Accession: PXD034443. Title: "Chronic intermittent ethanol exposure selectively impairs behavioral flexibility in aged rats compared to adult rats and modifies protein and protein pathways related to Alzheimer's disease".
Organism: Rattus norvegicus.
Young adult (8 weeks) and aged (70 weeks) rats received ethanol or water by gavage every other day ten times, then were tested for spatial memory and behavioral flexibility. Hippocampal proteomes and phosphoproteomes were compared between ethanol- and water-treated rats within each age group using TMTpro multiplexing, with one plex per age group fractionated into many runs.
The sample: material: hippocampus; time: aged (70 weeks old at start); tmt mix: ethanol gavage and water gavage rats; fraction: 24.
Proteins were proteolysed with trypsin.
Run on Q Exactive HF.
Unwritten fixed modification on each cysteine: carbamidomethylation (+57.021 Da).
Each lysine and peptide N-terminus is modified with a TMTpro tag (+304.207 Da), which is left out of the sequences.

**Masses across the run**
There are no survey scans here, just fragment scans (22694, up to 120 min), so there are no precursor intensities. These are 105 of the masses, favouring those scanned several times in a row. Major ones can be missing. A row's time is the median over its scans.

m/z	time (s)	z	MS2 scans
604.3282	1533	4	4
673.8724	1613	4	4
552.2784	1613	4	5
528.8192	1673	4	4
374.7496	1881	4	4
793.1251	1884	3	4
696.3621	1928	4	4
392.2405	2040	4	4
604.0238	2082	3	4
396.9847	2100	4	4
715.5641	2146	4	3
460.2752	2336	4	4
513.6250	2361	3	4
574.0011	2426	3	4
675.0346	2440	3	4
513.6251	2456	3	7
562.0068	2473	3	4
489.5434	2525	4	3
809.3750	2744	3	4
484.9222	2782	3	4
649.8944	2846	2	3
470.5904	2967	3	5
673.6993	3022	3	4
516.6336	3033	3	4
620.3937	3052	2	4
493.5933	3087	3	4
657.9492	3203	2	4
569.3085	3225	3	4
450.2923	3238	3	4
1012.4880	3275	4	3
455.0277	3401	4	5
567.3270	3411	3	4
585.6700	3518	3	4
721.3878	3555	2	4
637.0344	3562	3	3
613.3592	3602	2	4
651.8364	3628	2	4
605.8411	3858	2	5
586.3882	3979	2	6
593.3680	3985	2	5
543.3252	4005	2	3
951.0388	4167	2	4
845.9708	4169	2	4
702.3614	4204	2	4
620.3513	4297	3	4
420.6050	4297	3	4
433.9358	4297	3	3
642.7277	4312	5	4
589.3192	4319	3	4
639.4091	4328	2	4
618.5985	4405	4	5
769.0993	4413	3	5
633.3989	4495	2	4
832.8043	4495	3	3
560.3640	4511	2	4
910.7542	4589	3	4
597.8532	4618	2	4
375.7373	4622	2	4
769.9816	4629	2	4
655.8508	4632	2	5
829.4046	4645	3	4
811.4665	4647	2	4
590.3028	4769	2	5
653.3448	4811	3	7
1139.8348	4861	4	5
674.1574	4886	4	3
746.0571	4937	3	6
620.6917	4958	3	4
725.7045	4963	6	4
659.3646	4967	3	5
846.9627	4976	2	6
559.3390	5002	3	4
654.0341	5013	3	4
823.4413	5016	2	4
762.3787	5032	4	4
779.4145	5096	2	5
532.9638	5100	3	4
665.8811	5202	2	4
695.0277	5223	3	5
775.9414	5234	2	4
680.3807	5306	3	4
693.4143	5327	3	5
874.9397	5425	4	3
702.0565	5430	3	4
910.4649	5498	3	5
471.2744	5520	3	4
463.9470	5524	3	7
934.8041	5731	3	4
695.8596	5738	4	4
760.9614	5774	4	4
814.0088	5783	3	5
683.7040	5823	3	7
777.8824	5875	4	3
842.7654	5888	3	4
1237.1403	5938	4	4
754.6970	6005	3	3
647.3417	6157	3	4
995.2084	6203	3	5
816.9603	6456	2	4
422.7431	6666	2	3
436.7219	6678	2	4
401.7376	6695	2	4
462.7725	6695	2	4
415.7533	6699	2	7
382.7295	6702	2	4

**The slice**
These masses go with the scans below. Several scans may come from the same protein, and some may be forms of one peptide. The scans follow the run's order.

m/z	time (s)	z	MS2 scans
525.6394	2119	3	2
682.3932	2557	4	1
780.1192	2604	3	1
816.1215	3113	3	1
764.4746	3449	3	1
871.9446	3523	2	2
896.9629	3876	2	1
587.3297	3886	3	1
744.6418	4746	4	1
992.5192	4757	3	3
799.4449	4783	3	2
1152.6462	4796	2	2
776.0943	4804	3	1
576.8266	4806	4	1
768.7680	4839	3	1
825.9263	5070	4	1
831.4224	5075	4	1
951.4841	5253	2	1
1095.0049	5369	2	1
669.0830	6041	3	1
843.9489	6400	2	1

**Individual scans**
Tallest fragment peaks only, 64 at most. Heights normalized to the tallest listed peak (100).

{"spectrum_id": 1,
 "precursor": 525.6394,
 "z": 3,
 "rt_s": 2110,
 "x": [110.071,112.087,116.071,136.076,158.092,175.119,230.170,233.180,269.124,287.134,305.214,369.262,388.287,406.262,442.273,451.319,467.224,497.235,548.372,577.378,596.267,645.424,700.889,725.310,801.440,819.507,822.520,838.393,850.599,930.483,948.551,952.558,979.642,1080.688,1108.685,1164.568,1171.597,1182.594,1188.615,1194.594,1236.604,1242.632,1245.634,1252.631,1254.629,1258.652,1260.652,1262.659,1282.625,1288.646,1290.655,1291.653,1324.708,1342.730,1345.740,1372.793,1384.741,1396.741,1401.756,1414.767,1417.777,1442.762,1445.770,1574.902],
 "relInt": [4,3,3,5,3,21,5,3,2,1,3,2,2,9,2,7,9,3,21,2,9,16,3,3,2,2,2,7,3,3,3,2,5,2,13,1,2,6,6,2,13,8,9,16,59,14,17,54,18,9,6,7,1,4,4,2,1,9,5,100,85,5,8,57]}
Identified fragments: 1574.902 prec, 175.119 y1, 1108.685 b4, 596.267 y4, 467.224 y3, 838.393 y6, 979.642 b3, 136.076 Imm-Y, 850.599 b2, 305.214 intact tag, 158.092 y1-NH3, 725.310 y5, 112.087 Imm-R-NH3, 1080.688 a4, 369.262 b1++, 287.134 y2-NH3
Possible peptides:
1) KLEEYER [0.90]
Protein: Ras/Rap GTPase-activating protein SynGAP (Syngap1, Q9QUH6)

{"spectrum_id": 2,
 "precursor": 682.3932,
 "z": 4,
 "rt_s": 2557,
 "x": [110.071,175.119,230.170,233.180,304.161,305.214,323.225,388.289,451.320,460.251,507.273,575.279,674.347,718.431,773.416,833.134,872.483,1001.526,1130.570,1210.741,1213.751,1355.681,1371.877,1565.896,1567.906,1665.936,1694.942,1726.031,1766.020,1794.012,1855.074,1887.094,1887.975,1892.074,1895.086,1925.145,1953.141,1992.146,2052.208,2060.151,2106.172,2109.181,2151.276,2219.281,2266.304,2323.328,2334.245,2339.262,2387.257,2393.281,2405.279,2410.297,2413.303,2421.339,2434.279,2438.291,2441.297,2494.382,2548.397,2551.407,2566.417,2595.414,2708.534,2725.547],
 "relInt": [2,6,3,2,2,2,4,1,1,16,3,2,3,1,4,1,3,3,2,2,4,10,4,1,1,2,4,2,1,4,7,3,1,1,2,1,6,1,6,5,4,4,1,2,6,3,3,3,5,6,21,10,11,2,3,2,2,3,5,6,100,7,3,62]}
Identified fragments: 460.251 y4, 1355.681 y12, 1855.074 b8, 175.119 y1, 773.416 y7, 1371.877 b4, 872.483 y8, 674.347 y6, 1001.526 y9, 507.273 b2, 305.214 intact tag, 1726.031 b7, 575.279 y5, 1130.570 y10, 304.161 y2
Possible peptides:
1) SDKKPQEEVVVDGVER [0.99]
Protein: G protein-coupled receptor associated sorting protein 2 (Gprasp2, D4A542)

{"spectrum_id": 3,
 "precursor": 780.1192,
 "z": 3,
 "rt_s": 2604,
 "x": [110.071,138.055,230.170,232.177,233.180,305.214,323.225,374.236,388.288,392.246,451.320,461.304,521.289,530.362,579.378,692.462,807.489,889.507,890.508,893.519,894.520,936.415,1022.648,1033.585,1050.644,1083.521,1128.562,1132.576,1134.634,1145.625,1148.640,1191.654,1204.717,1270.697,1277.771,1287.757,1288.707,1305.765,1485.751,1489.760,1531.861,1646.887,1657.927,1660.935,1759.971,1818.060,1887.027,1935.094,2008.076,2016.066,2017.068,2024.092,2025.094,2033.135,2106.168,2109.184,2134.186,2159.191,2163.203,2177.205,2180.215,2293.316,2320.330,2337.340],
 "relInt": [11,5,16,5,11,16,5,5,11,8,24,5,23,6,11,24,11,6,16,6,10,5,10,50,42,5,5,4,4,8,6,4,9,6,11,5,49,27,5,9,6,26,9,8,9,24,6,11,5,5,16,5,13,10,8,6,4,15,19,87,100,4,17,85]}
Identified fragments: 1033.585 y6, 1288.707 y9, 1050.644 b4, 1305.765 b7, 1646.887 b10, 692.462 y3, 451.320 y1, 1818.060 y11, 521.289 b2, 305.214 intact tag, 1277.771 a7, 579.378 y2, 807.489 y4, 1022.648 a4, 1759.971 b11, 1204.717 b6, 392.246 b1, 1270.697 y9-H2O, 1531.861 b9, 1287.757 b7-H2O, 1191.654 y8, 1134.634 y7
Possible peptides:
1) SEPKPGTPEDLQK [0.99]
Protein: Protein CMSS1 (Cmss1, Q5FVR6)

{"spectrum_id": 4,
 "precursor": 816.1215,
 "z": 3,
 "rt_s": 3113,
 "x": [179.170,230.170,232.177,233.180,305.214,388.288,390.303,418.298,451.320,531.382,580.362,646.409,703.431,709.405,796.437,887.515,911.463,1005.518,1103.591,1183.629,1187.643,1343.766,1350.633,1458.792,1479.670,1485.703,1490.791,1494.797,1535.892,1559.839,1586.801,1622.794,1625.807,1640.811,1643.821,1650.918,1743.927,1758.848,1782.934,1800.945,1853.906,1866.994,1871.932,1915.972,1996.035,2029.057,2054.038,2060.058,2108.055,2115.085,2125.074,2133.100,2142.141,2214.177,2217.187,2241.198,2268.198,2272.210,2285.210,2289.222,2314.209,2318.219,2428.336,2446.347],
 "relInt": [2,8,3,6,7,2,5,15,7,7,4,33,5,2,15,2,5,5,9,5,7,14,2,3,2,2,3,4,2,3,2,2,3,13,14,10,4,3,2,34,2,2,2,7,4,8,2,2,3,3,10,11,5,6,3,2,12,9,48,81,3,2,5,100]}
Identified fragments: 2446.347 prec, 1800.945 y11, 646.409 b3, 418.298 b1, 796.437 y4, 1343.766 y6, 1650.918 b10, 1103.591 b8, 2029.057 y13, 305.214 intact tag, 531.382 b2, 1915.972 y12, 451.320 y1, 911.463 y5, 390.303 a1, 703.431 b4, 1743.927 y10, 580.362 y2, 1996.035 b13, 1458.792 y7, 1559.839 y8, 1866.994 b12, 1782.934 y11-H2O, 709.405 y3, 1535.892 b9, 887.515 b6
Possible peptides:
1) LLDGPSTDKDSEEK [0.99]
Protein: Transcription elongation factor A protein 1 (Tcea1, Q4KLL0)

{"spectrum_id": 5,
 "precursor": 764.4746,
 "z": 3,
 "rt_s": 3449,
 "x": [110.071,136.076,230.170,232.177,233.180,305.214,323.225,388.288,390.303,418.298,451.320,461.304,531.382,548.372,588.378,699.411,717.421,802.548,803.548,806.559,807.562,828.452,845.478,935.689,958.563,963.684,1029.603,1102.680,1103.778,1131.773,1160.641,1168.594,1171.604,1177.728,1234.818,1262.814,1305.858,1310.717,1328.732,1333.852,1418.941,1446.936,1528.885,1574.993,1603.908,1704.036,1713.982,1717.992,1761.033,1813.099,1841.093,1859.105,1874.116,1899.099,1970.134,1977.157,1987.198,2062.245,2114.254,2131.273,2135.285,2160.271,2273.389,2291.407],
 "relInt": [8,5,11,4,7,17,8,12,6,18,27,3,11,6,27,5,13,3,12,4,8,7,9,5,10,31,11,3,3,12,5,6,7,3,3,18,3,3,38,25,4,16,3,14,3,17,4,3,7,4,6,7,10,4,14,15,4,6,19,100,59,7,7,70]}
Identified fragments: 2291.407 prec, 1328.732 y9, 963.684 b3, 588.378 y2, 451.320 y1, 1333.852 b7, 1262.814 b6, 418.298 b1, 305.214 intact tag, 1704.036 b10, 1446.936 b8, 1574.993 b9, 717.421 y3, 1131.773 b5, 531.382 b2, 1029.603 y6, 1874.116 y11, 958.563 y5, 845.478 y4, 110.071 Imm-H, 828.452 y4-NH3, 1761.033 y10, 390.303 a1, 1841.093 b11, 699.411 y3-H2O, 1160.641 y7, 935.689 a3, 1813.099 a11, 1418.941 a8, 1305.858 a7, 1234.818 a6, 1310.717 y9-H2O, 1103.778 a5
Possible peptides:
1) ILKPAMALQEHK [0.99]
Protein: Ankyrin-3 (Ank3, O70511)

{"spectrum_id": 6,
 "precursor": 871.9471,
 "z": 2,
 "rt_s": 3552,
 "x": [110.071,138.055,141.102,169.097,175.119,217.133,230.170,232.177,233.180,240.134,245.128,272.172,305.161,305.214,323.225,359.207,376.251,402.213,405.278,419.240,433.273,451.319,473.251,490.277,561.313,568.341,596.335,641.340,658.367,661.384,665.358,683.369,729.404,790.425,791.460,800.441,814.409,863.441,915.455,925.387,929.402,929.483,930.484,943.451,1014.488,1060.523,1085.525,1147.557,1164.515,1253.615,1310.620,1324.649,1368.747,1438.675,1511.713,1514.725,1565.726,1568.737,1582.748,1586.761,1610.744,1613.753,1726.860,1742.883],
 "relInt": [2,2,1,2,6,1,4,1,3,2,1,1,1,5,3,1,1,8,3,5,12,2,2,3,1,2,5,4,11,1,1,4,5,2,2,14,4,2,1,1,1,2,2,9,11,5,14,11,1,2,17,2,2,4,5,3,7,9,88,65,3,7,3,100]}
Identified fragments: 1742.883 prec, 1310.620 y12, 800.441 y8, 1085.525 b7, 433.273 b1, 1147.557 y11, 1014.488 b6, 658.367 y6, 943.451 b5, 402.213 y3-NH3, 175.119 y1, 596.335 b2, 1060.523 y10, 419.240 y3, 305.214 intact tag, 729.404 y7, 683.369 b3, 641.340 y6-NH3, 814.409 b4, 405.278 a1, 490.277 y4, 1253.615 b9, 1324.649 b10, 568.341 a2, 929.483 y9, 473.251 y4-NH3, 863.441 prec-NH3++, 240.134 int AAP, 915.455 a5, 305.161 y2-NH3, 665.358 b3-H2O, 561.313 y5
Possible peptides:
1) QYSMEAAPAAPFR [0.99]
Protein: Ras/Rap GTPase-activating protein SynGAP (Syngap1, Q9QUH6)

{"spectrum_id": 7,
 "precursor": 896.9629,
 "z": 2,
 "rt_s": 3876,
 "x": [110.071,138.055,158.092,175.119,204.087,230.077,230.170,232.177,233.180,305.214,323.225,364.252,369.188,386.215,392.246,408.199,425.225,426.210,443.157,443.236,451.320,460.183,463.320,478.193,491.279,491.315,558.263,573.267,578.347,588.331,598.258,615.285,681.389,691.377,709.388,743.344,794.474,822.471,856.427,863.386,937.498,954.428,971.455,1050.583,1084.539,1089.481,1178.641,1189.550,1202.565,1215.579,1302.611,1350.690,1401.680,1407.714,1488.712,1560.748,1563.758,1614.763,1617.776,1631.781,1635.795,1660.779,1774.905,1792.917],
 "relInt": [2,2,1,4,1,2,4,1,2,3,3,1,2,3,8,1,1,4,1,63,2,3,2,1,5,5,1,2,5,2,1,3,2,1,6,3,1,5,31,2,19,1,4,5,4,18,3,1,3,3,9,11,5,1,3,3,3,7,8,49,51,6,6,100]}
Identified fragments: 1792.917 prec, 443.236 y5, 856.427 y9, 937.498 b6, 1350.690 b10, 1302.611 y13, 392.246 b1, 709.388 b4, 1401.680 y14, 822.471 b5, 578.347 b3, 491.315 b2, 1050.583 b7, 971.455 y10, 426.210 y5-NH3, 175.119 y1, 1084.539 y11, 1215.579 y12, 305.214 intact tag, 1178.641 b8, 386.215 y4, 615.285 y7, 743.344 y8, 230.077 int GDG, 681.389 a4, 369.188 y4-NH3, 463.320 a2, 598.258 y7-NH3, 1407.714 b11, 794.474 a5, 364.252 a1, 691.377 b4-H2O, 158.092 y1-NH3, 558.263 y6, 954.428 y10-NH3
Possible peptides:
1) SVSMLDLQGDGPGGR [0.99]
Protein: Ras/Rap GTPase-activating protein SynGAP (Syngap1, Q9QUH6)

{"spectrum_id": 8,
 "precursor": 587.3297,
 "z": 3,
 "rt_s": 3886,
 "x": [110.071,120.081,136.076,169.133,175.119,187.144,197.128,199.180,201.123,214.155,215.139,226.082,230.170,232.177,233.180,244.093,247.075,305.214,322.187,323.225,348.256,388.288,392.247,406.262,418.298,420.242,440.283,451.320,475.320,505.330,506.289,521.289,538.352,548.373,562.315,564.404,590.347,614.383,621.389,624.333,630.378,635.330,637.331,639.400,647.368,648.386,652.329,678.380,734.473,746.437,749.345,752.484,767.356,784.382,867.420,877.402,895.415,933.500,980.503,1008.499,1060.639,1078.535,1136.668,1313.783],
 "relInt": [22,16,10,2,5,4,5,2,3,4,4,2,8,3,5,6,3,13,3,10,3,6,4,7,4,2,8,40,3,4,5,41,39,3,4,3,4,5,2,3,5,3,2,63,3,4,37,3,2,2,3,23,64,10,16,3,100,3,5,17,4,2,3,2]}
Identified fragments: 895.415 b5, 767.356 b4, 639.400 y3, 521.289 b2, 451.320 y1, 538.352 y2, 652.329 b3, 752.484 y4, 1008.499 b6, 867.420 a5, 305.214 intact tag, 406.262 b1, 244.093 int DQ, 980.503 a6, 197.128 int IT-H2O, 215.139 int IT, 187.144 int IT-CO, 247.075 int DM, 877.402 b5-H2O, 749.345 b4-H2O, 624.333 a3, 621.389 y3-H2O, 734.473 y4-H2O
Possible peptides:
1) TDMDQIITSK [0.99]
Protein: Protein Niban 2 (Niban2, B4F7E8)

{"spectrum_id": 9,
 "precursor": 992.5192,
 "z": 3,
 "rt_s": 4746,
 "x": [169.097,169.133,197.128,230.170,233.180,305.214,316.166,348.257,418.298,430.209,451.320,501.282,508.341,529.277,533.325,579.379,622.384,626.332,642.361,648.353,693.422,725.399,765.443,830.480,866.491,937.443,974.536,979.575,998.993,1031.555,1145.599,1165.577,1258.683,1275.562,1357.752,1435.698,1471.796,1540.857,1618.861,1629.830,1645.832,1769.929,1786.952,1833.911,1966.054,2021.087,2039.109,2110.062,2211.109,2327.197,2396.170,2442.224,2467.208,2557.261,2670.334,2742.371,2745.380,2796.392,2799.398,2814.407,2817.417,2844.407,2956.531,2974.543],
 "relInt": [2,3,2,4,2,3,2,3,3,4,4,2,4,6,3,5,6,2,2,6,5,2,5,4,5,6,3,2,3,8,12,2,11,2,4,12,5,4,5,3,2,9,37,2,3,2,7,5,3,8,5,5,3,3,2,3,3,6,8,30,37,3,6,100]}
Identified fragments: 1435.698 b10, 2039.109 y16, 937.443 b6, 648.353 b3, 866.491 y6, 765.443 y5, 2110.062 b16, 579.379 y3, 451.320 y1, 508.341 y2, 1540.857 y12, 533.325 b2, 305.214 intact tag, 2211.109 b17, 418.298 b1, 998.993 b15++, 979.575 y7, 1833.911 b14, 2021.087 y16-H2O, 1645.832 b12
Possible peptides:
1) LDDSSDQVRDPITSYLTGEAGK [0.99]
Protein: Ankyrin-3 (Ank3, O70511)

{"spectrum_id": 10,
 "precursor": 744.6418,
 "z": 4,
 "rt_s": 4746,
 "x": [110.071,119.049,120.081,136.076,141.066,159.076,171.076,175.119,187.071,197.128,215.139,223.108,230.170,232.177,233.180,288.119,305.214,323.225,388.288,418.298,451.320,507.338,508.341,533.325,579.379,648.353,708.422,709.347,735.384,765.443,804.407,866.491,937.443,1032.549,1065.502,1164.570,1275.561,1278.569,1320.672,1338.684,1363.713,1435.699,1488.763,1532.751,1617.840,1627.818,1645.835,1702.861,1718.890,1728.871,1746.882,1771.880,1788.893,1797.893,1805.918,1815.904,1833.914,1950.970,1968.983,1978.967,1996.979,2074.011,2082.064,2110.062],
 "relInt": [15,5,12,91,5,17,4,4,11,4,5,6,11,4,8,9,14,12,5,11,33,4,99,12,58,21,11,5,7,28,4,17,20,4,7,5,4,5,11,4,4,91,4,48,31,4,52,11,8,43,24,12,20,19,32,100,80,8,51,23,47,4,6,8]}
The same neutral mass as scan 9, in a different charge state and at about the same time. Shared peaks include scan 9's b12, b14, b16, y1, y2, y3, y5 and y6.
Identified fragments: 1815.904 b14-H2O, 508.341 y2, 1435.699 b10, 136.076 Imm-Y, 1833.914 b14, 579.379 y3, 1645.835 b12, 1968.983 a15, 1532.751 b11, 1996.979 b15, 1728.871 b13-H2O, 451.320 y1, 1805.918 a14, 1617.840 a12, 765.443 y5, 1746.882 b13, 1978.967 b15-H2O, 648.353 b3, 937.443 b6, 866.491 y6, 159.076 int TG, 305.214 intact tag, 533.325 b2, 708.422 y4, 418.298 b1, 1320.672 b9, 187.071 int GE, 288.119 int TGE, 2110.062 b16, 1718.890 a13, 735.384 b4, 1065.502 b7, 2082.064 a16, 215.139 int IT, 141.066 int TG-H2O, 1164.570 b8, 709.347 b10-H2O++, 804.407 b5-H2O, 197.128 int IT-H2O, 1627.818 b12-H2O
Possible peptides:
1) LDDSSDQVRDPITSYLTGEAGK [0.99]
Protein: Ankyrin-3 (Ank3, O70511)

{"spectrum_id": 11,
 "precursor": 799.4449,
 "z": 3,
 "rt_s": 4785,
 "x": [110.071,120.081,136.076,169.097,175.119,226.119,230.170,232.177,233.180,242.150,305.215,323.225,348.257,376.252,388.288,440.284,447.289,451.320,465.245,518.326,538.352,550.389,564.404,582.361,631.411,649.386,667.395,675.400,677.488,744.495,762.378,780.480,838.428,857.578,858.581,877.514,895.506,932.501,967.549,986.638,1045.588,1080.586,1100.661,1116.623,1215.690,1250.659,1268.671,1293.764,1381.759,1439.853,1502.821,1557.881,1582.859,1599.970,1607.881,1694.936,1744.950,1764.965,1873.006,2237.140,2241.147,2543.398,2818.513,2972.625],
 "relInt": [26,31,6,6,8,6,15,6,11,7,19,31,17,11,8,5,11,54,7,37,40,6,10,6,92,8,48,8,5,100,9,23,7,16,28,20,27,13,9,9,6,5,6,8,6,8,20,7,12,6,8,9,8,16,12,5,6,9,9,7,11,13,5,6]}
Identified fragments: 744.495 b5, 631.411 b4, 451.320 y1, 667.395 y3, 538.352 y2, 518.326 b3, 895.506 y5, 780.480 y4, 305.215 intact tag, 348.257 a1, 857.578 b6, 447.289 b2, 376.252 b1, 649.386 y3-H2O, 242.150 int LQ, 1215.690 b9, 1100.661 b8, 1080.586 y7
Possible peptides:
1) AAALLLQN[Deamidated]DTNADIESK [0.95]
2) AAALLLQ[Deamidated]NDTNADIESK [0.05]
Too few site-determining ions to place the modification firmly.
Protein: Ankyrin-3 (Ank3, O70511)

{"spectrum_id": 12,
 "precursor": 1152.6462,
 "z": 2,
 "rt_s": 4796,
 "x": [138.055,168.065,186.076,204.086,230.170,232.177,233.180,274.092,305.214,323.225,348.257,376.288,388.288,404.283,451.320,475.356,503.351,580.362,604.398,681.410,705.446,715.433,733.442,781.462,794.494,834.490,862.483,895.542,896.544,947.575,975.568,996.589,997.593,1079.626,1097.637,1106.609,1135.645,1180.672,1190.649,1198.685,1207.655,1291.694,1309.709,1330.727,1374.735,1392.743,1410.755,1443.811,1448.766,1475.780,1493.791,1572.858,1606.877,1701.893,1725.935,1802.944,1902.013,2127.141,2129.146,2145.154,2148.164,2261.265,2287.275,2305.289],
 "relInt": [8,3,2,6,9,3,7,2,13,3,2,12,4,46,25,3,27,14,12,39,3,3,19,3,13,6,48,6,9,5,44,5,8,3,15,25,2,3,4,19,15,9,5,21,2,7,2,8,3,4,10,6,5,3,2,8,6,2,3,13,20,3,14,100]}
Identified fragments: 862.483 b5, 404.283 b1, 975.568 b6, 681.410 y3, 503.351 b2, 451.320 y1, 1106.609 b7, 733.442 b4, 1198.685 y8, 1097.637 y7, 1207.655 b8, 580.362 y2, 305.214 intact tag, 794.494 y4, 604.398 b3, 376.288 a1, 895.542 y5, 834.490 a5, 996.589 y6, 947.575 a6, 1180.672 y8-H2O, 1079.626 y7-H2O, 705.446 a4, 475.356 a2, 715.433 b4-H2O
Possible peptides:
1) VVTEEIMTTTTITEK [0.99]
Protein: Ankyrin-3 (Ank3, O70511)

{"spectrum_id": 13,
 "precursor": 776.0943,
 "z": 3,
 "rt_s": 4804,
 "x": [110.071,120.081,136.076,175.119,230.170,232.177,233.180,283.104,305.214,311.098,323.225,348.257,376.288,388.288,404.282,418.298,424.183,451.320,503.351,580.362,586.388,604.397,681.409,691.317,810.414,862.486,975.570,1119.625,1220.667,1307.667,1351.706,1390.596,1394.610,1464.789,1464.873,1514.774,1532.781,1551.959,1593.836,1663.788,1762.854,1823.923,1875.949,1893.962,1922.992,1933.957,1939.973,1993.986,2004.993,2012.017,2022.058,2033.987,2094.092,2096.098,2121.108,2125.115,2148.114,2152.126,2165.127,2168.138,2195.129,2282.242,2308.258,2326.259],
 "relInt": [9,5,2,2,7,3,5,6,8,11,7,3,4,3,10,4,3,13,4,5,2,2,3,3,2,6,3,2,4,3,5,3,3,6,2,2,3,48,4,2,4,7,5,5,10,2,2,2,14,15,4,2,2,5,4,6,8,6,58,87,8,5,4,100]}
Identified fragments: -
Possible peptides: unknown

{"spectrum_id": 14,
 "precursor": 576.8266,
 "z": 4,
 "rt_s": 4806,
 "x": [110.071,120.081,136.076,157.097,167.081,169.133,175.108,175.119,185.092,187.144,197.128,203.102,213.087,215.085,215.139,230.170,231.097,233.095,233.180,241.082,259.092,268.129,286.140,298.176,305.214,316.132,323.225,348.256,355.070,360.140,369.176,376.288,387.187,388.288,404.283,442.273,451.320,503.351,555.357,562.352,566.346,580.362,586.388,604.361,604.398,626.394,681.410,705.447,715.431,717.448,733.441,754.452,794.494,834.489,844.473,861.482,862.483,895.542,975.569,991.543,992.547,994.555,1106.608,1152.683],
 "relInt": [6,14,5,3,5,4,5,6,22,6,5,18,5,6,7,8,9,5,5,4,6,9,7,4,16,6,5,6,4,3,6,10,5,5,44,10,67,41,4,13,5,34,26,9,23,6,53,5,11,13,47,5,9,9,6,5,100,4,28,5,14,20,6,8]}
Same neutral mass as scan 12, in a different charge state and at about the same time. The peaks in common include scan 12's b5, b6, b7, y1, y2, y3, y4 and y5.
Identified fragments: 862.483 b5, 451.320 y1, 681.410 y3, 733.441 b4, 404.283 b1, 503.351 b2, 580.362 y2, 975.569 b6, 586.388 b3-H2O, 604.398 b3, 185.092 int TT-H2O, 203.102 int TT, 305.214 intact tag, 562.352 y2-H2O, 715.431 b4-H2O, 376.288 a1, 834.489 a5, 231.097 int TE, 794.494 y4, 215.139 int TI, 844.473 b5-H2O, 1106.608 b7, 187.144 int TI-CO, 259.092 int EE, 215.085 int MT-H2O, 233.095 int MT, 175.108 int TT-CO, 213.087 int TE-H2O, 197.128 int TI-H2O, 705.447 a4, 895.542 y5, 241.082 int EE-H2O, 360.140 int TEE
Possible peptides:
1) VVTEEIMTTTTITEK [0.99]
Protein: Ankyrin-3 (Ank3, O70511)

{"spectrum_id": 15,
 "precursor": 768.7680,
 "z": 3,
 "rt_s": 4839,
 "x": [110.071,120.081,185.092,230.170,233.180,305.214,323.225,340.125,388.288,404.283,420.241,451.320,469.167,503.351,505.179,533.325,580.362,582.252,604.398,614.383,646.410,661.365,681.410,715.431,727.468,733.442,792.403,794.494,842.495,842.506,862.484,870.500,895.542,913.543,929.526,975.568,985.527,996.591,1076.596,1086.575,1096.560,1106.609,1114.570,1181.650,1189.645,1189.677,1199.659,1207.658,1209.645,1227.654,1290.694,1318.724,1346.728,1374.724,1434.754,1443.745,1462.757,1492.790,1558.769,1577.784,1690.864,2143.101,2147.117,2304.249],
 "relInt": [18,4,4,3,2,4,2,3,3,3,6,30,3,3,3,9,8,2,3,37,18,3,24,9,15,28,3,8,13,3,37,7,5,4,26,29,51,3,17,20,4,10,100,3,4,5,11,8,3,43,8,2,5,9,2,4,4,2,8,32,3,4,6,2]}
The same neutral mass as scan 12, in a different charge state. Shared peaks include that scan's b7, b8, y1, y2, y3, y4, y5 and y6.
Identified fragments: 862.484 b5, 451.320 y1, 975.568 b6, 733.442 b4, 681.410 y3, 1106.609 b7, 715.431 b4-H2O, 580.362 y2, 1207.658 b8, 794.494 y4, 1290.694 b9-H2O, 895.542 y5, 305.214 intact tag, 1189.645 b8-H2O, 1181.650 y8-NH3, 503.351 b2, 996.591 y6, 404.283 b1, 604.398 b3, 1492.790 b11-H2O
Possible peptides:
1) VVTEEIMTTTTITEK [0.99]
Protein: Ankyrin-3 (Ank3, O70511)
Likely co-fragmented peptide: DLISHDELFSDIYK, 3+, precursor 768.42. Ions: 533.325 b2, 614.383 y2, 646.410 b3, 727.468 y3, 842.495 y4, 870.500 b5, 929.526 y5, 985.527 b6, 1076.596 y6, 1114.570 b7, 1189.677 y7, 1227.654 b8, 1318.724 y8, 1374.724 b9

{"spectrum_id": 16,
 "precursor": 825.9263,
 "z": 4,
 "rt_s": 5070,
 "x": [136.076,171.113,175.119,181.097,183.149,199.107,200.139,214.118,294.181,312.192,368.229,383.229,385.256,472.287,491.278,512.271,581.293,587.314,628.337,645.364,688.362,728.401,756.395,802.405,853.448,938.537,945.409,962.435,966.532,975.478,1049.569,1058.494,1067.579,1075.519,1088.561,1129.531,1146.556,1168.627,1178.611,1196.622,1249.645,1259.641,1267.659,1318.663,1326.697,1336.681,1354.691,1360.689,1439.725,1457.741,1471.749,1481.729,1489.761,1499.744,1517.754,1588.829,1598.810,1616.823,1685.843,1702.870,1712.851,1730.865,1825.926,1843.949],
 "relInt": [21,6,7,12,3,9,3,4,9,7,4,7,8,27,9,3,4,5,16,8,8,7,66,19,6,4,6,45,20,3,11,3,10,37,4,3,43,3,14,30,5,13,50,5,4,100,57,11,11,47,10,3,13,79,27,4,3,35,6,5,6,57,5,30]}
Identified fragments: 1336.681 b10-H2O, 1499.744 b11-H2O, 756.395 b4, 1730.865 b13, 1354.691 b10, 1267.659 b9, 1457.741 y13, 962.435 y8, 1146.556 y10, 1075.519 y9, 1616.823 b12, 1196.622 b8, 1843.949 b14, 472.287 y4, 1517.754 b11, 136.076 Imm-Y, 966.532 b6, 802.405 y7, 628.337 b3, 1178.611 b8-H2O, 1489.761 a11, 1259.641 y11, 181.097 int PT-H2O, 1360.689 y12, 1049.569 b7-H2O, 1439.725 y13-H2O, 1067.579 b7, 199.107 int PT, 294.181 int PLT-H2O, 491.278 b2, 385.256 y3, 688.362 y6, 728.401 a4, 312.192 int PLT, 175.119 y1, 383.229 int PTIA, 945.409 y8-NH3, 1712.851 b13-H2O, 171.113 int PT-CO, 853.448 b5, 587.314 y5, 1702.870 a13, 1825.926 b14-H2O, 1249.645 b9-H2O, 1326.697 a10, 938.537 a6, 214.118 int VN, 1588.829 a12, 368.229 y3-NH3, 512.271 int PLTEA, 1598.810 b12-H2O, 1129.531 y10-NH3, 1168.627 a8, 1058.494 y9-NH3
Possible peptides:
1) ADHQPLTEASYVNLPTIALCNTDSPLR [0.99]
Protein: Small ribosomal subunit protein uS2 (Rpsa, P38983)

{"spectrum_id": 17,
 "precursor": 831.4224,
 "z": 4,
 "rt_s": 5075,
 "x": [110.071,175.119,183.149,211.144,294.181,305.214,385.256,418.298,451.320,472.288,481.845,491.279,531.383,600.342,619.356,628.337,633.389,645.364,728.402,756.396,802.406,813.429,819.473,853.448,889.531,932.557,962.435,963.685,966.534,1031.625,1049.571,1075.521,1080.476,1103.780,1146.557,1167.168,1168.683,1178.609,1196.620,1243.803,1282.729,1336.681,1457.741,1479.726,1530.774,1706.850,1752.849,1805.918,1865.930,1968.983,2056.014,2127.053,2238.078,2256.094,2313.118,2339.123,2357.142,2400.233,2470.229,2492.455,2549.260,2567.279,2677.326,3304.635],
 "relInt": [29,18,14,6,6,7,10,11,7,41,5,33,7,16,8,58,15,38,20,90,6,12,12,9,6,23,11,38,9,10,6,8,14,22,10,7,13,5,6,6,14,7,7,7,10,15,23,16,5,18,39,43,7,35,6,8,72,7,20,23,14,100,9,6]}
Identified fragments: -
Possible peptides: none found

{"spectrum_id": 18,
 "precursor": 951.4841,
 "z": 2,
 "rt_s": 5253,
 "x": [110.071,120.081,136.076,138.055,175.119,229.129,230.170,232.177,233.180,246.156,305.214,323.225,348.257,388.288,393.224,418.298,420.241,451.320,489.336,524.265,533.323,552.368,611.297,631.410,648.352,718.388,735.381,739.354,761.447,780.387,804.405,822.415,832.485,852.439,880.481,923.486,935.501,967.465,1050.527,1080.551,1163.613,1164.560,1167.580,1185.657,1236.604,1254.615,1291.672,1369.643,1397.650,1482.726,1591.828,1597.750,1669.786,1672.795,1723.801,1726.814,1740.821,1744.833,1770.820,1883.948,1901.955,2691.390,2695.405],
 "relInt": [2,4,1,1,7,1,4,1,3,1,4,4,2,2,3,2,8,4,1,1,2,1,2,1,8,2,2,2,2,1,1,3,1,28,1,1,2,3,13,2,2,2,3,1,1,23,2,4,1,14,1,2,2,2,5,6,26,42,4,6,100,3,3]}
Identified fragments: 1901.955 prec, 852.439 y7, 1254.615 y11, 1482.726 y13, 1050.527 b7, 420.241 b1, 648.352 b3, 175.119 y1, 1369.643 y12, 305.214 intact tag, 120.081 Imm-F, 822.415 b5, 967.465 y8, 1167.580 y10, 1163.613 b8, 611.297 y5, 935.501 b6, 739.354 y6, 533.323 b2, 1080.551 y9, 1291.672 b9, 735.381 b4, 524.265 y4, 804.405 b5-H2O, 246.156 y2, 229.129 y2-NH3, 1236.604 y11-H2O
Possible peptides:
1) DLN[Deamidated]SSIDLQSFMAR [0.98]
Protein: Ras/Rap GTPase-activating protein SynGAP (Syngap1, Q9QUH6)

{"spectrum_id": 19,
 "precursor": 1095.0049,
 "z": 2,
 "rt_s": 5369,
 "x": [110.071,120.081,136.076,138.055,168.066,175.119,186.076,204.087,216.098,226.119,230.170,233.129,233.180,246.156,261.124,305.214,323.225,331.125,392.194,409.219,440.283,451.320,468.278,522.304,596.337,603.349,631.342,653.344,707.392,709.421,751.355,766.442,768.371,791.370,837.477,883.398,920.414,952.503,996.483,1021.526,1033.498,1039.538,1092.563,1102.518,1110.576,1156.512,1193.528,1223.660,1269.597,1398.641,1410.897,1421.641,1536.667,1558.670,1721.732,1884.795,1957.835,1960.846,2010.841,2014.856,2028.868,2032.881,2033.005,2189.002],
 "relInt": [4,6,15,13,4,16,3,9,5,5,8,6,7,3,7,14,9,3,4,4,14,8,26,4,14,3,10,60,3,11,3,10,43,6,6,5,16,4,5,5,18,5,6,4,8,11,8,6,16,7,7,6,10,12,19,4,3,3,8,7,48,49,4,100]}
Identified fragments: 2189.002 prec, 653.344 y5, 768.371 y6, 468.278 b1, 1721.732 y13, 1033.498 b5, 1269.597 y10, 175.119 y1, 920.414 b4, 136.076 Imm-Y, 305.214 intact tag, 440.283 a1, 1558.670 y12, 1156.512 y9, 1536.667 b9, 631.342 b2, 1193.528 b6, 1398.641 y11, 791.370 b3, 1421.641 b8, 883.398 y7, 996.483 y8, 409.219 y3, 522.304 y4, 392.194 y3-NH3, 246.156 y2, 603.349 a2
Possible peptides:
1) YYCELCLDDMLYAR [0.99]
Protein: Ras/Rap GTPase-activating protein SynGAP (Syngap1, Q9QUH6)

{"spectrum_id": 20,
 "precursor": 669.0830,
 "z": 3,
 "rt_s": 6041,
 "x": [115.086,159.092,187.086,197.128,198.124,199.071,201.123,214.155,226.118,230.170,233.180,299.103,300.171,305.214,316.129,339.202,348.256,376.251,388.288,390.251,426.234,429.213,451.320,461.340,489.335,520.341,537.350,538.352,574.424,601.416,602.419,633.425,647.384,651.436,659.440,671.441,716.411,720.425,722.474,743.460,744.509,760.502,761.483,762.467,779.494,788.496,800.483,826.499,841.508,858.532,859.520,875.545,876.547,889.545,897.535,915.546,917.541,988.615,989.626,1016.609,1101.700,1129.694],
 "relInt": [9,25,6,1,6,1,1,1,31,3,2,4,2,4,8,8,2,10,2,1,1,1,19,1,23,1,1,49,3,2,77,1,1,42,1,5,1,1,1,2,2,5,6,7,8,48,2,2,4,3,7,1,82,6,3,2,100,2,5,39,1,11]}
Identified fragments: 917.541 b5, 876.547 y5, 602.419 b3, 538.352 y2, 788.496 b4, 651.436 y3, 1016.609 b6, 226.118 int PQ, 159.092 Imm-W, 489.335 b2, 451.320 y1, 1129.694 b7, 376.251 b1, 779.494 y4, 316.129 int WE, 339.202 int LPQ, 762.467 y4-NH3, 859.520 y5-NH3, 198.124 int PQ-CO, 761.483 y4-H2O, 889.545 a5, 989.626 y6, 760.502 a4, 305.214 intact tag, 574.424 a3, 858.532 y5-H2O, 988.615 a6, 348.256 a1, 300.171 int LW, 1101.700 a7, 426.234 int PQLS, 201.123 int LS, 633.425 y3-H2O, 520.341 y2-H2O, 461.340 a2, 429.213 int LWE, 390.251 y4++
Possible peptides:
1) ALLWEVLPQLSK [0.99]
Protein: Ras/Rap GTPase-activating protein SynGAP (Syngap1, Q9QUH6)

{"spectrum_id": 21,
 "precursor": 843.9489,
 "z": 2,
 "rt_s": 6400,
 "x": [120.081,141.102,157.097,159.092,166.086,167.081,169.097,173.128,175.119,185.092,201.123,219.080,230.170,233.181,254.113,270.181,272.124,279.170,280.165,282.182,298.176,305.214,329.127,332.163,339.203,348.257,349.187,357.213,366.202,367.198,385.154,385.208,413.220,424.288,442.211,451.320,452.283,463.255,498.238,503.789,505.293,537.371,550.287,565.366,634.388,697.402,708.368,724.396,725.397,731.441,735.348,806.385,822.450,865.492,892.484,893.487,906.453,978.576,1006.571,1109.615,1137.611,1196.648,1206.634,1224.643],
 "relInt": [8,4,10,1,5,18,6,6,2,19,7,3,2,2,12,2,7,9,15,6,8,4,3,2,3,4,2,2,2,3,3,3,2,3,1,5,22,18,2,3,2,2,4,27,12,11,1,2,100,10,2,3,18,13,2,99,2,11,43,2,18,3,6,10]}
Identified fragments: 725.397 b3, 893.487 b5, 1006.571 b6, 565.366 b2, 452.283 b1, 185.092 int SP, 463.255 y4, 167.081 int SP-H2O, 822.450 b4, 1137.611 b7, 280.165 int PSL-H2O, 865.492 a5, 254.113 int SPS-H2O, 697.402 a3, 978.576 a6, 157.097 int SP-CO, 1224.643 b8, 279.170 y2, 298.176 int PSL, 120.081 Imm-F, 201.123 int SL, 272.124 int SPS, 169.097 int PA, 173.128 int SL-CO, 1206.634 b8-H2O, 282.182 int PAI, 166.086 y1, 141.102 int PA-CO, 305.214 intact tag, 550.287 y5, 424.288 a1, 329.127 int CPA, 1196.648 a8, 219.080 int MS, 385.208 int SPSL, 366.202 y3, 537.371 a2, 332.163 int IMS, 413.220 int PAIM, 1109.615 a7, 442.211 int LCPA
Possible peptides:
1) FLCPAIMSPSLF [0.99]
Protein: Ras/Rap GTPase-activating protein SynGAP (Syngap1, Q9QUH6) (or a close relative)

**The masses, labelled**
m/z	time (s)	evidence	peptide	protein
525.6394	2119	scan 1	KLEEYER	Syngap1
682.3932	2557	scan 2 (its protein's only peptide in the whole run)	SDKKPQEEVVVDGVER	Gprasp2 (rests on one peptide)
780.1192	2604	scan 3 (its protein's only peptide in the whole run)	SEPKPGTPEDLQK	Cmss1 (rests on one peptide)
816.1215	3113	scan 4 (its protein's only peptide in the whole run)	LLDGPSTDKDSEEK	Tcea1 (rests on one peptide)
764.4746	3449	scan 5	ILKPAMALQEHK	Ank3
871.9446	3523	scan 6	QYSMEAAPAAPFR	Syngap1
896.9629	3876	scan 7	SVSMLDLQGDGPGGR	Syngap1
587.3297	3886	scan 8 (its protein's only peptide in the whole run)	TDMDQIITSK	Niban2 (rests on one peptide)
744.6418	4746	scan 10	LDDSSDQVRDPITSYLTGEAGK	Ank3
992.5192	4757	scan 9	LDDSSDQVRDPITSYLTGEAGK	Ank3
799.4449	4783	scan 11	AAALLLQN[Deamidated]DTNADIESK (site uncertain)	Ank3
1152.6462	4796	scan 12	VVTEEIMTTTTITEK	Ank3
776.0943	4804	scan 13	unassigned	-
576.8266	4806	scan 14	VVTEEIMTTTTITEK	Ank3
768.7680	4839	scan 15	VVTEEIMTTTTITEK	Ank3
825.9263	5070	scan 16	ADHQPLTEASYVNLPTIALCNTDSPLR	Rpsa
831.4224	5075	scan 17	unassigned	-
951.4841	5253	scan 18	DLN[Deamidated]SSIDLQSFMAR	Syngap1
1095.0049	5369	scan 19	YYCELCLDDMLYAR	Syngap1
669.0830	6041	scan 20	ALLWEVLPQLSK	Syngap1
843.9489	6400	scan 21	FLCPAIMSPSLF	Syngap1 (or a close relative)

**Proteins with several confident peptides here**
- Scans 1, 6, 7, 18, 19, 20 and 21: 7 peptides of Ras/Rap GTPase-activating protein SynGAP (Syngap1, Q9QUH6). These scans cover residues 115-127, 280-293, 597-608, 694-705, 762-775, 840-854 and 1215-1221 of its 1308 residues. 1 of the peptides could also come from a close relative.
- Scans 5, 9, 10, 11, 12, 14 and 15: 4 peptides of Ankyrin-3 (Ank3, O70511). These scans cover residues 217-233, 825-839, 2058-2069 and 2472-2493 of its 2622 residues.